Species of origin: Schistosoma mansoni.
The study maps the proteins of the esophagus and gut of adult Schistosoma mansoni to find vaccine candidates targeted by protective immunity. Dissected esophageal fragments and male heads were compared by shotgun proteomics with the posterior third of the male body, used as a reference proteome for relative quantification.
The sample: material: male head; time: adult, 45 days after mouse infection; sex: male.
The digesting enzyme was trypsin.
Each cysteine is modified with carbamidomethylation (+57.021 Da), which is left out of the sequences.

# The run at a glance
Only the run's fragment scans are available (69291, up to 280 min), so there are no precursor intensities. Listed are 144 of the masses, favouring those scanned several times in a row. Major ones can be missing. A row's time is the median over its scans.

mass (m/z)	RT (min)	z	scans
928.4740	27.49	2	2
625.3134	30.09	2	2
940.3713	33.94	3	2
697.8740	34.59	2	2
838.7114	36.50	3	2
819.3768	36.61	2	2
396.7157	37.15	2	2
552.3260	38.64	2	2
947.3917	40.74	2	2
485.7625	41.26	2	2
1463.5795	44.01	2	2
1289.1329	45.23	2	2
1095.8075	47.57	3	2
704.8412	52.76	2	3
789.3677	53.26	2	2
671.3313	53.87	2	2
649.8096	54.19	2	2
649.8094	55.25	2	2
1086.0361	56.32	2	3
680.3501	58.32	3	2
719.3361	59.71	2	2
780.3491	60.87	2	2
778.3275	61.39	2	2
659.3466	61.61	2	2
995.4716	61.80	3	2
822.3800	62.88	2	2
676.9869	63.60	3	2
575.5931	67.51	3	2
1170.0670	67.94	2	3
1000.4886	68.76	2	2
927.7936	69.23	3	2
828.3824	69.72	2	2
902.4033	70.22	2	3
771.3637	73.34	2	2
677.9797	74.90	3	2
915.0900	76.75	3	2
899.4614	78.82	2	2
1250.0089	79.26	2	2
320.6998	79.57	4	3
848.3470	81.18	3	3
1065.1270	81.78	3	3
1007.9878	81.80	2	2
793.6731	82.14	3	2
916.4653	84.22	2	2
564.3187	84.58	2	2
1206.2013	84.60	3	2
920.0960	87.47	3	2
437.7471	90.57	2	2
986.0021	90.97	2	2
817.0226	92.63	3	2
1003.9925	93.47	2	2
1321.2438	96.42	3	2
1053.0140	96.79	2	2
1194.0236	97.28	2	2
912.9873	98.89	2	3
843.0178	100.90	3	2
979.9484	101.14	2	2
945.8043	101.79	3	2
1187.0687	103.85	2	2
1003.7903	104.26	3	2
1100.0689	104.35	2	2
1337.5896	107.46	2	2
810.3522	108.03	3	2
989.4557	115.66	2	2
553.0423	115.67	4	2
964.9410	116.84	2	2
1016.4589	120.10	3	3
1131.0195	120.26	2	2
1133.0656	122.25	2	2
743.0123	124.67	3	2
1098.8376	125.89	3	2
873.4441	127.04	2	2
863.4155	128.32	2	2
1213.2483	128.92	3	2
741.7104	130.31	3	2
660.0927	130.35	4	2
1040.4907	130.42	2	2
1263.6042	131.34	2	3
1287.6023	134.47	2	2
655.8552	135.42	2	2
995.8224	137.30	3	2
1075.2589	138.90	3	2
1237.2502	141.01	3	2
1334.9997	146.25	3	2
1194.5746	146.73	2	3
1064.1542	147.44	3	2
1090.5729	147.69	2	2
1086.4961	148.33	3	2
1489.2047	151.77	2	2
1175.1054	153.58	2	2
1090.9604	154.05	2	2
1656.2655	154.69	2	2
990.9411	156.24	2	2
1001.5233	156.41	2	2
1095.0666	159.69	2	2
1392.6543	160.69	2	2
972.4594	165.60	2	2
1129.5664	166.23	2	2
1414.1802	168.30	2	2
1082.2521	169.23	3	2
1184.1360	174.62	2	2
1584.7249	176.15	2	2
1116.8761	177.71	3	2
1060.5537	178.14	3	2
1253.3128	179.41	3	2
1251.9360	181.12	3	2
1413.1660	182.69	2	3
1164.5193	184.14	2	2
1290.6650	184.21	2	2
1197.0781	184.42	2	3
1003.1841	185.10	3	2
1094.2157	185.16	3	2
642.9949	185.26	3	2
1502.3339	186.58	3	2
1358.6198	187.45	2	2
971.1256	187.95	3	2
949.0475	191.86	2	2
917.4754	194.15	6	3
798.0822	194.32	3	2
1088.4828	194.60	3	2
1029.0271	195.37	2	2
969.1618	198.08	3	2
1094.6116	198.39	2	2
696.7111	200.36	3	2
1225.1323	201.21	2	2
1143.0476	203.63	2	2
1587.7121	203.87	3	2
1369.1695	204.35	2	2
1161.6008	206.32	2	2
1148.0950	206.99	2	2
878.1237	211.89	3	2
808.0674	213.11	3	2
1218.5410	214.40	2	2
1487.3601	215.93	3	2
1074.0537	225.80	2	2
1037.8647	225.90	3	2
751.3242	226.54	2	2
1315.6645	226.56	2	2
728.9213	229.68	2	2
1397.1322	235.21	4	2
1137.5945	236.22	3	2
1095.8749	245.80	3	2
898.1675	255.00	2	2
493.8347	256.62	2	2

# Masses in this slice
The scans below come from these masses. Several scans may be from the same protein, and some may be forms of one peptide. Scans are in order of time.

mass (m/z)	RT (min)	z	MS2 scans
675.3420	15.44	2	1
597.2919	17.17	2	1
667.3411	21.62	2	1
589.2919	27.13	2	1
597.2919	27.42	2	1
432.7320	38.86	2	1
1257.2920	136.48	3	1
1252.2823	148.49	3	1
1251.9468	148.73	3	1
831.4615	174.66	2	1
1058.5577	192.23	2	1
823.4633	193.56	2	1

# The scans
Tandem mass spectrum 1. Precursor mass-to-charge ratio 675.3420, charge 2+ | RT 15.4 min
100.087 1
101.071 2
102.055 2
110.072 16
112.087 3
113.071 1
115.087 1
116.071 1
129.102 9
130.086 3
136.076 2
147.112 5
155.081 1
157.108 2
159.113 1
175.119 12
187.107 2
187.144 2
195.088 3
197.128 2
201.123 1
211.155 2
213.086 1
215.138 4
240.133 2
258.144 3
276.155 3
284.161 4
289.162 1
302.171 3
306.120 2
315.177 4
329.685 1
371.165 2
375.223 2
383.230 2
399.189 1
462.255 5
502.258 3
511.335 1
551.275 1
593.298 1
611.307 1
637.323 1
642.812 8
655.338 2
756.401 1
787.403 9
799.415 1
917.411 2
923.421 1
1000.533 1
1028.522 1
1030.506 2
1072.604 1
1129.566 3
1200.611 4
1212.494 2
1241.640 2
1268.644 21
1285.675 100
Interpreted peaks:
imm. Q: 101.07
imm. R-NH3: 112.09
y1-H2O: 157.11
y1: 175.12
b5: 511.34
b7: 799.42
a9: 1000.53
b9: 1028.52
y9-CH4SO: 1030.51
First choice: RVIAACQTQM[Oxidation]R
Reliability: 90%

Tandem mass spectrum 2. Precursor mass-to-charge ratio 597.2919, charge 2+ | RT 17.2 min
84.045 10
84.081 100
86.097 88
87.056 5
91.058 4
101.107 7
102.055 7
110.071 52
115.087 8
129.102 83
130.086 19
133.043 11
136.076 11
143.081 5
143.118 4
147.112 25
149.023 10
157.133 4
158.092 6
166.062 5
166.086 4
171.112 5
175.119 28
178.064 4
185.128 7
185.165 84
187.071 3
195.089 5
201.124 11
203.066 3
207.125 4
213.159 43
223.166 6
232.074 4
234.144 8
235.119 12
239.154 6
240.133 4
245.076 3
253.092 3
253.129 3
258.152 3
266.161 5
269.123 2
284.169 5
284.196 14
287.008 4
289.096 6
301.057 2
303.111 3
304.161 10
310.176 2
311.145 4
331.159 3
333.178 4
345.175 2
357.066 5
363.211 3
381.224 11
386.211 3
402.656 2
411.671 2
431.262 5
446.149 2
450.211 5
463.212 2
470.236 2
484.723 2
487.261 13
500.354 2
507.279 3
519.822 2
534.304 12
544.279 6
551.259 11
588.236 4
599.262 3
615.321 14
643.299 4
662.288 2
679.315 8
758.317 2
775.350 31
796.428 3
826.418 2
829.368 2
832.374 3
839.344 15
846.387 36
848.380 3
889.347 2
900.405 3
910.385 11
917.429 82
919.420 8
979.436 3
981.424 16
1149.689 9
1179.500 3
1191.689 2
Interpreted peaks:
imm. Q-NH3: 84.05
imm. L/I: 86.10
imm. C(cam): 133.04
y1-NH3: 158.09
y1: 175.12
a2: 185.17
b2: 213.16
b3: 284.20
int. AAC: 303.11
y5-H2O²⁺: 331.16
y3-CH4SO: 386.21
y3: 450.21
y4-CH4SO: 487.26
y4: 551.26
y5-CH4SO: 615.32
y5-NH3: 662.29
y5: 679.32
y6-CH4SO: 775.35
y6: 839.34
y7-CH4SO: 846.39
y7: 910.39
y8-CH4SO: 917.43
y8: 981.42
First choice: VIAACQTQM[Oxidation]R
Reliability: 99%

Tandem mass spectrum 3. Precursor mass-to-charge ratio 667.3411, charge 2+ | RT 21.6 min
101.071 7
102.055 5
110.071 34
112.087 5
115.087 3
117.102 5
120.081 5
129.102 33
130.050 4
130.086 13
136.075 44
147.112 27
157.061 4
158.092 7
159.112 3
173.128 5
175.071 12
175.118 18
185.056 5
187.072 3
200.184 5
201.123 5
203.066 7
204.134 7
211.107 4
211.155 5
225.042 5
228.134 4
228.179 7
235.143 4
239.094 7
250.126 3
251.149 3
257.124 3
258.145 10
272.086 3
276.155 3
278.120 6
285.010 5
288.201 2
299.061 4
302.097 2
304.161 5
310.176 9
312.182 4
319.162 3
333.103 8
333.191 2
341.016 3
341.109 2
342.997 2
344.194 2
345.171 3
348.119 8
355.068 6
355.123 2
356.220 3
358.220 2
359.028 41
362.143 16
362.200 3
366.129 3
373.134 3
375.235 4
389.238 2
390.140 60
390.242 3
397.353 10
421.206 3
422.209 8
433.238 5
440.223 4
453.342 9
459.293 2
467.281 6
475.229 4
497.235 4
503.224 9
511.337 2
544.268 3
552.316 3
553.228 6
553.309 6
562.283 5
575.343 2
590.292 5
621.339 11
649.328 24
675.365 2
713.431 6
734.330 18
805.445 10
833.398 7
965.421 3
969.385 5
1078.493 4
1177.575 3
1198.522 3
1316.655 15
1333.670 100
Interpreted peaks:
imm. Q: 101.07
imm. R-NH3: 112.09
y1-NH3: 158.09
y1: 175.12
a2: 228.18
b5: 511.34
y8: 965.42
y9: 1078.49
y10: 1177.58
precursor: 1333.67
First choice: RVIAACQTQMR
Reliability: 90%

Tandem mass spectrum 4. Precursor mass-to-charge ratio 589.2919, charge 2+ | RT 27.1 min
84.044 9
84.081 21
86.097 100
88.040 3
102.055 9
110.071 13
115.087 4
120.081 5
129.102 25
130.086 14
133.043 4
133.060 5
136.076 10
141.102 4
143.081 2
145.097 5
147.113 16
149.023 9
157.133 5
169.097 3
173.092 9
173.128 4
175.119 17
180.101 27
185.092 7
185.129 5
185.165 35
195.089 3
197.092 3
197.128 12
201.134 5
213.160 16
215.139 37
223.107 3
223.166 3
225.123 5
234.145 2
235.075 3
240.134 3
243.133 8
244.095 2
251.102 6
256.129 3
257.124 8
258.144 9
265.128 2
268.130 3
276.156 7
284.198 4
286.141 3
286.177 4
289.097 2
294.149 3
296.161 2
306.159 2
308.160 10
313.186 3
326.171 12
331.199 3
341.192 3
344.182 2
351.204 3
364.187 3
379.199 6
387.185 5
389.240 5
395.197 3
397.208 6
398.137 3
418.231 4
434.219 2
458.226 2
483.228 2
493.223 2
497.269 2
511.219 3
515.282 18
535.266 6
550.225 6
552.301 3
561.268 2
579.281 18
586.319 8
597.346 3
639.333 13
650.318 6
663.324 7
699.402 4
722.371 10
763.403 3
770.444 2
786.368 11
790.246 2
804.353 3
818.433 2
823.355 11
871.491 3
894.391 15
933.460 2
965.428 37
Compared with scan 2, this peptide measures about 16.00 Da lighter. Recurring here: scan 2's b2, b3 and y1. Shifted by that mass: scan 2's y3 to 434.22, y4 to 535.27, y5 to 663.32, y6 to 823.36, y7 to 894.39.
Interpreted peaks:
imm. Q-NH3: 84.04
imm. L/I: 86.10
imm. C(cam): 133.04
y1: 175.12
a2: 185.17
b2: 213.16
b3: 284.20
y2: 306.16
y3: 434.22
y4: 535.27
y5: 663.32
y6: 823.36
y7: 894.39
y8: 965.43
First choice: VIAACQTQMR
Reliability: 99%

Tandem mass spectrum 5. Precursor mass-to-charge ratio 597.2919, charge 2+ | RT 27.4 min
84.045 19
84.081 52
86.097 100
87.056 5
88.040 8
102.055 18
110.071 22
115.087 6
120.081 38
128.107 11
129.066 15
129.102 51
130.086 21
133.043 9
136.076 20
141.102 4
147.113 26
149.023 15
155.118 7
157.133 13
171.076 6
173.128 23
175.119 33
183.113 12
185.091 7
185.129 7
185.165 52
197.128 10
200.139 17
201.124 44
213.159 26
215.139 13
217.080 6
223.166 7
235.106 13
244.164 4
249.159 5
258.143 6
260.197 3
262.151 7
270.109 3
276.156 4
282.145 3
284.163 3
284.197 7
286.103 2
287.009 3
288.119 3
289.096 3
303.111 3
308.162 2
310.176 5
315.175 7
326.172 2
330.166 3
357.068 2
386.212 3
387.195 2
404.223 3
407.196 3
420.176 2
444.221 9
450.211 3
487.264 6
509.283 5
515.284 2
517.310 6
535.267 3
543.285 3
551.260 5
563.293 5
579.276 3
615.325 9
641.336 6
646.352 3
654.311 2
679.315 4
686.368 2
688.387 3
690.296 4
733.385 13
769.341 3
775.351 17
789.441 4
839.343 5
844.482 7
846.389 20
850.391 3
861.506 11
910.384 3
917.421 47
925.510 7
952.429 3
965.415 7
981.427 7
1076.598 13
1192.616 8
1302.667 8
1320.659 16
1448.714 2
The same precursor as scan 2, but 10 min later. The peaks in common include scan 2's b3, y1, y3, y4, y5, y6, y7 and y8.
Interpreted peaks:
imm. Q-NH3: 84.05
imm. L/I: 86.10
imm. C(cam): 133.04
y1: 175.12
a2: 185.17
b2: 213.16
b3: 284.20
int. AAC: 303.11
y3-CH4SO: 386.21
y6²⁺: 420.18
y3: 450.21
y4-CH4SO: 487.26
y4: 551.26
y5: 679.32
y6-CH4SO: 775.35
y6: 839.34
y7-CH4SO: 846.39
y7: 910.38
y8-CH4SO: 917.42
y8: 981.43
First choice: VIAACQTQM[Oxidation]R
Reliability: 99%

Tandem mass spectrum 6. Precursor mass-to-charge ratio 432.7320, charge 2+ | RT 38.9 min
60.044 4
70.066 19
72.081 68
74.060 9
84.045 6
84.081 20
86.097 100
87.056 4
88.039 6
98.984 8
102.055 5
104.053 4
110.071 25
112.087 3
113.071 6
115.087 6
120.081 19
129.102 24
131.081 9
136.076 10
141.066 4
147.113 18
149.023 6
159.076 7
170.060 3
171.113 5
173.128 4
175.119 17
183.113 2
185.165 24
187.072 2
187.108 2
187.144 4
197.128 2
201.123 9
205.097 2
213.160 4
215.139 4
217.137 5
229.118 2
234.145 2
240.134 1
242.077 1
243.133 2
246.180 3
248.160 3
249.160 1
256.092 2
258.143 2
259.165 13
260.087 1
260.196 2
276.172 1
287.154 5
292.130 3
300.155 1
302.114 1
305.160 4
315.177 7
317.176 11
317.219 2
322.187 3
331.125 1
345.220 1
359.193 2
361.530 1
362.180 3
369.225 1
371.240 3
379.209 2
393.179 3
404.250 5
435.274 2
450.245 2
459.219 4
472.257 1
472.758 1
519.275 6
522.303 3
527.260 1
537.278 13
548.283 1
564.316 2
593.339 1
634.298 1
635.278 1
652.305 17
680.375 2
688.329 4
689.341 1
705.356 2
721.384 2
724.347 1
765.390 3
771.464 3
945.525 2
Interpreted peaks:
imm. S: 60.04
imm. V: 72.08
imm. L/I: 86.10
imm. D: 88.04
imm. R-NH3: 112.09
imm. F: 120.08
y1: 175.12
a2: 185.17
int. LD-CO: 201.12
int. GF: 205.10
b2: 213.16
int. LD: 229.12
y2-NH3: 305.16
y2: 322.19
int. DSAG: 331.13
y3-NH3: 362.18
y3: 379.21
y4: 450.25
y5: 537.28
y6-H2O: 634.30
y6-NH3: 635.28
y6: 652.31
y7: 765.39
First choice: VLDSAGFR
Reliability: 99%
Likely interfering peptide: GTWDSGLK [z=2] - y1 147.11, b2 159.08, y2 260.20, y3 317.22, y4 404.25, y5 519.28, y6 705.36

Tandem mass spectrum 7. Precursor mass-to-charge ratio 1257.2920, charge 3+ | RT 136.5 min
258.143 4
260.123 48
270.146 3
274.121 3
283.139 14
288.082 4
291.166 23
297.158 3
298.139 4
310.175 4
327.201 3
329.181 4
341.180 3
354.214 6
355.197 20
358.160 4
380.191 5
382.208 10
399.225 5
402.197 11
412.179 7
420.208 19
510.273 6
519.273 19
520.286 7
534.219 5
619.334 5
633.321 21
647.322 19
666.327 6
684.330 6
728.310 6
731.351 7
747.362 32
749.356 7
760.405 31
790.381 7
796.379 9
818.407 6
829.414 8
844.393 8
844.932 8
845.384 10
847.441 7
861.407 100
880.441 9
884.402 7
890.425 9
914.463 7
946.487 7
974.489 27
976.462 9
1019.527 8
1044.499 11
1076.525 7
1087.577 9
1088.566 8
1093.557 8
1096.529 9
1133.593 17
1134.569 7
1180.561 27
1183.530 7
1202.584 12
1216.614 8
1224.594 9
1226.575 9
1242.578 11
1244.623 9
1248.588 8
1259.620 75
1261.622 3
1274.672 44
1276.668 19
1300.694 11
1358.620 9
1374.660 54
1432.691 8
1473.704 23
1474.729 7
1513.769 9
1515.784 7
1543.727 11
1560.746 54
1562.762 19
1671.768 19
Interpreted peaks:
b3: 260.12
int. PAN: 283.14
int. DGD: 288.08
y3: 291.17
int. NTL: 329.18
b4-H2O: 355.20
int. PANV: 382.21
int. GDLL: 399.23
y4-H2O: 402.20
y4: 420.21
b10²⁺: 510.27
y5: 519.27
y6: 633.32
int. PANVQH: 647.32
y7: 747.36
y8-NH3: 844.39
y8: 861.41
y9: 974.49
b19-NH3²⁺: 976.46
b10: 1019.53
y10: 1087.58
b21-H2O²⁺: 1096.53
y11: 1202.58
y23²⁺: 1226.58
y12-NH3: 1242.58
y12: 1259.62
b13-H2O: 1300.69
y13: 1374.66
y14: 1473.70
y15-NH3: 1543.73
y15: 1560.75
y16-NH3: 1671.77
First choice: SATLPANVQHLSVM[Oxidation]SNSNTLQSVDGDLLNNNVEGSK
Reliability: 90%

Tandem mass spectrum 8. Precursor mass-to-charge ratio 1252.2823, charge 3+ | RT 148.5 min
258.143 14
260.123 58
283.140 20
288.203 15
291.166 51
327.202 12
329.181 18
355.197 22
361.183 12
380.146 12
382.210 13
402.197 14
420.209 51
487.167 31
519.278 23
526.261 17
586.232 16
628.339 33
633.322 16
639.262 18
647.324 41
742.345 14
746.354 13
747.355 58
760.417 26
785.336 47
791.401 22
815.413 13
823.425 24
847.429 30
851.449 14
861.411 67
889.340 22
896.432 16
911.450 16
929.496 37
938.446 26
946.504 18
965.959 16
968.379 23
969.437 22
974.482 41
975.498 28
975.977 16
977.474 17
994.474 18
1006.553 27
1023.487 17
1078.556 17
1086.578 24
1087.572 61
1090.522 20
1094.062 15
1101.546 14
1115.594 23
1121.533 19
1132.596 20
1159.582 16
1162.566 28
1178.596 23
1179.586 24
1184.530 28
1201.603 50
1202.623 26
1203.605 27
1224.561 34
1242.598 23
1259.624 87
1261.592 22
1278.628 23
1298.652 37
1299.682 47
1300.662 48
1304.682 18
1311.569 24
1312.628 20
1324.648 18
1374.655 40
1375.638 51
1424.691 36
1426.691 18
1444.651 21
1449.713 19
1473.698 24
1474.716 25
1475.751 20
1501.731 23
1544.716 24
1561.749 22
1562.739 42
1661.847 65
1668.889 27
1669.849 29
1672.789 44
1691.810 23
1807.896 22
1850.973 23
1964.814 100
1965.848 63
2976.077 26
Interpreted peaks:
b3: 260.12
int. PAN: 283.14
y3: 291.17
int. NTL: 329.18
b4-H2O: 355.20
int. PANV: 382.21
y4-H2O: 402.20
y4: 420.21
y5: 519.28
y6: 633.32
int. PANVQH: 647.32
y7: 747.36
y8: 861.41
y9: 974.48
b19²⁺: 977.47
y10: 1087.57
b11-NH3: 1115.59
b11: 1132.60
y11: 1202.62
y12-NH3: 1242.60
y12: 1259.62
y13: 1374.66
y14: 1473.70
b30²⁺: 1561.75
y32²⁺: 1691.81
First choice: SATLPANVQHLSVMSN[Deamidated]SNTLQSVDGDLLNNNVEGSK
Reliability: 30%
Alternative assignments: SATLPANVQHLSVMSNSN[Deamidated]TLQSVDGDLLNNNVEGSK - 20%; SATLPAN[Deamidated]VQHLSVMSNSNTLQSVDGDLLNNNVEGSK - 15%; SATLPANVQ[Deamidated]HLSVMSNSNTLQSVDGDLLNNNVEGSK - 10%; something unlisted - 25%

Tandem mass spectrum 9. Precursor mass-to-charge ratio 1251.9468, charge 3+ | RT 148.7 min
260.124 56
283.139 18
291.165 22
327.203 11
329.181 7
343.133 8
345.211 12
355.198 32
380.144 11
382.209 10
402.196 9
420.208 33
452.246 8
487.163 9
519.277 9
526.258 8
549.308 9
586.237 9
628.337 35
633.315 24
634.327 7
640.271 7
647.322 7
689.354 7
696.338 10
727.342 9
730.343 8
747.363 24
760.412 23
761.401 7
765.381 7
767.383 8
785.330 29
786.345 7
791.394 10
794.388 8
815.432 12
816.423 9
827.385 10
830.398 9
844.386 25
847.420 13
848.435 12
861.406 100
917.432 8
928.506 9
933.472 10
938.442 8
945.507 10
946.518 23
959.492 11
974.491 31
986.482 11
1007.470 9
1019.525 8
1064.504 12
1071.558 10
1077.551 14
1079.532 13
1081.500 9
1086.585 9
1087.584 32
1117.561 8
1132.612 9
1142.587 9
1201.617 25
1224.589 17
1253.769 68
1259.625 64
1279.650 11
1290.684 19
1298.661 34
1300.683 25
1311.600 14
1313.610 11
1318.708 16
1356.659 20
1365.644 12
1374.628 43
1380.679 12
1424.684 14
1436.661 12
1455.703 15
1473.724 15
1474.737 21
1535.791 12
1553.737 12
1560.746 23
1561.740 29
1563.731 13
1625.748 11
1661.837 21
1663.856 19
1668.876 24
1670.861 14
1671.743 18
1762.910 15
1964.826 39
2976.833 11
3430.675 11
Compared with scan 7, the neutral mass is about 16.04 Da lighter. The peaks in common include that scan's y6, y7, y8, y9, y10, y12, y14 and y15.
Interpreted peaks:
b3: 260.12
int. PAN: 283.14
y3: 291.17
int. NTL: 329.18
int. NNN: 343.13
b4-H2O: 355.20
int. PANV: 382.21
y4-H2O: 402.20
y4: 420.21
b5-H2O: 452.25
y5: 519.28
y6: 633.32
int. PANVQH: 647.32
y7-NH3: 730.34
y7: 747.36
y8-NH3: 844.39
y8: 861.41
y9: 974.49
b10: 1019.53
y10: 1087.58
b11: 1132.61
b12-H2O: 1201.62
y12: 1259.63
b13-H2O: 1300.68
b13: 1318.71
y14-H2O: 1455.70
y14: 1473.72
y14 M+1: 1474.74
y15: 1560.75
y15 M+1: 1561.74
First choice: SATLPANVQHLSVMSNSNTLQSVDGDLLNNNVEGSK
Reliability: 90%

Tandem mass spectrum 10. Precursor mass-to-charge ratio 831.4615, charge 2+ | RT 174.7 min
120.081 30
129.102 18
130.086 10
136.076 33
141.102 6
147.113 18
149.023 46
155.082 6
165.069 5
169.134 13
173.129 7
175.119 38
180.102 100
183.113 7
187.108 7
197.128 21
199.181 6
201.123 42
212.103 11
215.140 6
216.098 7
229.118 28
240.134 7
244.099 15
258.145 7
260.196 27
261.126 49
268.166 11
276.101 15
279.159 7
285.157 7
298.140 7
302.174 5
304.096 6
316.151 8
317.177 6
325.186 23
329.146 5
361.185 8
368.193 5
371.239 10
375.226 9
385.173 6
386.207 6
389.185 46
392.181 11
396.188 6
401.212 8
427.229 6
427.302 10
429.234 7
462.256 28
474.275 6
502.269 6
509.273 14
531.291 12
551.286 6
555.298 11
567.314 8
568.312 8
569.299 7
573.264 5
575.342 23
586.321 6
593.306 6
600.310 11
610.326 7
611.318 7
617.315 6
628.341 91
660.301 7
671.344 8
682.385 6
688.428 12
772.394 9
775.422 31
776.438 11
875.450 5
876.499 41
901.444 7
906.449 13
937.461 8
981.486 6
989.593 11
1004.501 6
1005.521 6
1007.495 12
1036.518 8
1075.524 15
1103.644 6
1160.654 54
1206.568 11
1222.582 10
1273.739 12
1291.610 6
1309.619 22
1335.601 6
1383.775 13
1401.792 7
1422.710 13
Interpreted peaks:
y1-H2O: 129.10
y1-NH3: 130.09
y1: 147.11
b2-CH4SO: 197.13
y2: 260.20
b2: 261.13
int. LGN: 285.16
int. LSD-H2O: 298.14
int. LSD: 316.15
b3-CH4SO: 325.19
a3: 361.19
y3: 375.23
int. GNIT: 386.21
b3: 389.19
int. LLSD: 429.23
y4: 462.26
a4: 474.28
b4: 502.27
y5: 575.34
y6: 688.43
y8: 876.50
y9: 989.59
y10: 1103.64
y11: 1160.65
y12: 1273.74
y13-H2O: 1383.78
y13: 1401.79
First choice: LM[Oxidation]QLGNITSLLSDLK
Reliability: 99%

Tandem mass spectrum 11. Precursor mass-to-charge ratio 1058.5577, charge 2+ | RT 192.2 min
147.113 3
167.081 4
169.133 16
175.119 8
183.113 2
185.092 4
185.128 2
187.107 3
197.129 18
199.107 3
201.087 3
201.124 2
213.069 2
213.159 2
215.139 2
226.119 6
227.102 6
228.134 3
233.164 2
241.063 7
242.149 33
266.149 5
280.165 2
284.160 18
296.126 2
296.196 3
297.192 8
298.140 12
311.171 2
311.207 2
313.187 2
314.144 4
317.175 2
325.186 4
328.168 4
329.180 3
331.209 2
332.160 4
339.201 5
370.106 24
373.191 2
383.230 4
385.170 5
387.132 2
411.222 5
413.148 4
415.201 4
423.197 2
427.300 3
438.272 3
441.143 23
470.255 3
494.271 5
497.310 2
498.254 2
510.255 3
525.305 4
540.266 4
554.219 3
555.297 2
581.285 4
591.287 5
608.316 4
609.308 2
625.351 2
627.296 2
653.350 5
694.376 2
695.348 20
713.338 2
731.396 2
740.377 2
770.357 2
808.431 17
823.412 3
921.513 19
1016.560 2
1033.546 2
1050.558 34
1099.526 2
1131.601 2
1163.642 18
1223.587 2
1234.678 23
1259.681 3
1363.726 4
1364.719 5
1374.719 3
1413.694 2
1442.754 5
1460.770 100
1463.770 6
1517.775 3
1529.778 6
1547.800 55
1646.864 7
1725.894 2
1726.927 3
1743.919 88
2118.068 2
Interpreted peaks:
int. SP-H2O: 167.08
int. PV-CO: 169.13
y1: 175.12
int. LS-H2O: 183.11
int. SP: 185.09
int. AI: 185.13
int. VS: 187.11
int. PV: 197.13
int. PE-CO: 199.11
int. EA: 201.09
int. LS: 201.12
int. PE: 227.10
b3: 242.15
int. PVS-H2O: 266.15
int. PVS: 284.16
int. PEA: 298.14
int. MPV: 328.17
y3: 331.21
b4: 373.19
int. SPEA: 385.17
int. PEAI: 411.22
int. MPVS: 415.20
y4: 494.27
int. PVSPE: 510.26
int. PEAIE: 540.27
y5-NH3: 591.29
y5: 608.32
int. PEAIEL: 653.35
y6: 695.35
y7: 808.43
y8: 921.51
y9: 1050.56
y10: 1163.64
y11: 1234.68
y12: 1363.73
y12 M+1: 1364.72
y13-H2O: 1442.75
y13: 1460.77
y14-H2O: 1529.78
y14: 1547.80
y15: 1646.86
y16: 1743.92
First choice: AGLMPVSPEAIELLSNYGVR
Reliability: 99%

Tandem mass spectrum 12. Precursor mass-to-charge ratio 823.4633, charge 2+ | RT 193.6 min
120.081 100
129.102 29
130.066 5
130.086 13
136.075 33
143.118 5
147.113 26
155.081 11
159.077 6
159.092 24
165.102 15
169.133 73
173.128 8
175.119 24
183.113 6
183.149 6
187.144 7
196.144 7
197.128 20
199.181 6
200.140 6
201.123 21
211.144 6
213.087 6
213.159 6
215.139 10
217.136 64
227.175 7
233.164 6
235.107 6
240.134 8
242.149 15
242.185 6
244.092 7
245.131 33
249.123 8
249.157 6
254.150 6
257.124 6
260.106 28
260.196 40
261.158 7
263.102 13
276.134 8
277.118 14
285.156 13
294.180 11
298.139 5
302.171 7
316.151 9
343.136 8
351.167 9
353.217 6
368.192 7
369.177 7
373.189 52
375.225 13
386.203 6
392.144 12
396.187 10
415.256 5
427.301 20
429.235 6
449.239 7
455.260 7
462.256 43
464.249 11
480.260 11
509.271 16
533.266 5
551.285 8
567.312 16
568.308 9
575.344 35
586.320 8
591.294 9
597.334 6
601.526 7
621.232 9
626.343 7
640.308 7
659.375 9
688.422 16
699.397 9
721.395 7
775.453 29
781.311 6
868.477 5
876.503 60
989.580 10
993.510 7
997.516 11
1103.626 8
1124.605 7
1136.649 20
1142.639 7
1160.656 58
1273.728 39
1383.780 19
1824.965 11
Relative to scan 10, the neutral mass is about 16.00 Da lighter. Recurring here: scan 10's y4, y5, y6, y8, y9, y10, y11 and y12. Moved by the same mass: scan 10's b2 to 245.13, b3 to 373.19.
Interpreted peaks:
y1-H2O: 129.10
y1-NH3: 130.09
y1: 147.11
a2: 217.14
y2-H2O: 242.19
b2: 245.13
y2: 260.20
int. LGN: 285.16
int. LSD-H2O: 298.14
int. ITS: 302.17
int. LSD: 316.15
b3: 373.19
y3: 375.23
int. GNIT: 386.20
int. ITSL: 415.26
int. LLSD: 429.24
y4: 462.26
y5: 575.34
b6-NH3: 640.31
y6: 688.42
y7: 775.45
y8: 876.50
y9: 989.58
y10: 1103.63
y11-H2O: 1142.64
y11: 1160.66
y12: 1273.73
y13-H2O: 1383.78
First choice: LMQLGNITSLLSDLK
Reliability: 99%

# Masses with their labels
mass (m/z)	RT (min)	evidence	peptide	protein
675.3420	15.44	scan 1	RVIAACQTQM[Oxidation]R	Adducin related protein (A0A5K4EIA9)
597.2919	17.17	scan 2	VIAACQTQM[Oxidation]R	Adducin related protein (A0A5K4EIA9)
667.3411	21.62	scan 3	RVIAACQTQMR	Adducin related protein (A0A5K4EIA9)
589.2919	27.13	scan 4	VIAACQTQMR	Adducin related protein (A0A5K4EIA9)
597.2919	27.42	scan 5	VIAACQTQM[Oxidation]R	Adducin related protein (A0A5K4EIA9)
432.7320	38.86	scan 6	VLDSAGFR	Adducin related protein (A0A5K4EIA9)
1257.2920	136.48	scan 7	SATLPANVQHLSVM[Oxidation]SNSNTLQSVDGDLLNNNVEGSK	Adducin related protein (A0A5K4EIA9)
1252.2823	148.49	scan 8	SATLPANVQHLSVMSN[Deamidated]SNTLQSVDGDLLNNNVEGSK (only a guess)	Adducin related protein (A0A5K4EIA9), if the peptide is right
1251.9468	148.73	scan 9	SATLPANVQHLSVMSNSNTLQSVDGDLLNNNVEGSK	Adducin related protein (A0A5K4EIA9)
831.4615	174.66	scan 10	LM[Oxidation]QLGNITSLLSDLK	Adducin related protein (A0A5K4EIA9)
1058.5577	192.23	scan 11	AGLMPVSPEAIELLSNYGVR	Adducin related protein (A0A5K4EIA9)
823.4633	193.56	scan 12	LMQLGNITSLLSDLK	Adducin related protein (A0A5K4EIA9)

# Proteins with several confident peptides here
- Scans 1, 2, 3, 4, 5, 6, 7, 9, 10, 11 and 12: 6 peptides of Adducin related protein (A0A5K4EIA9). These scans cover residues 205-224, 275-300, 358-365 and 557-592 of its 615 residues. Scan 8 may belong here too.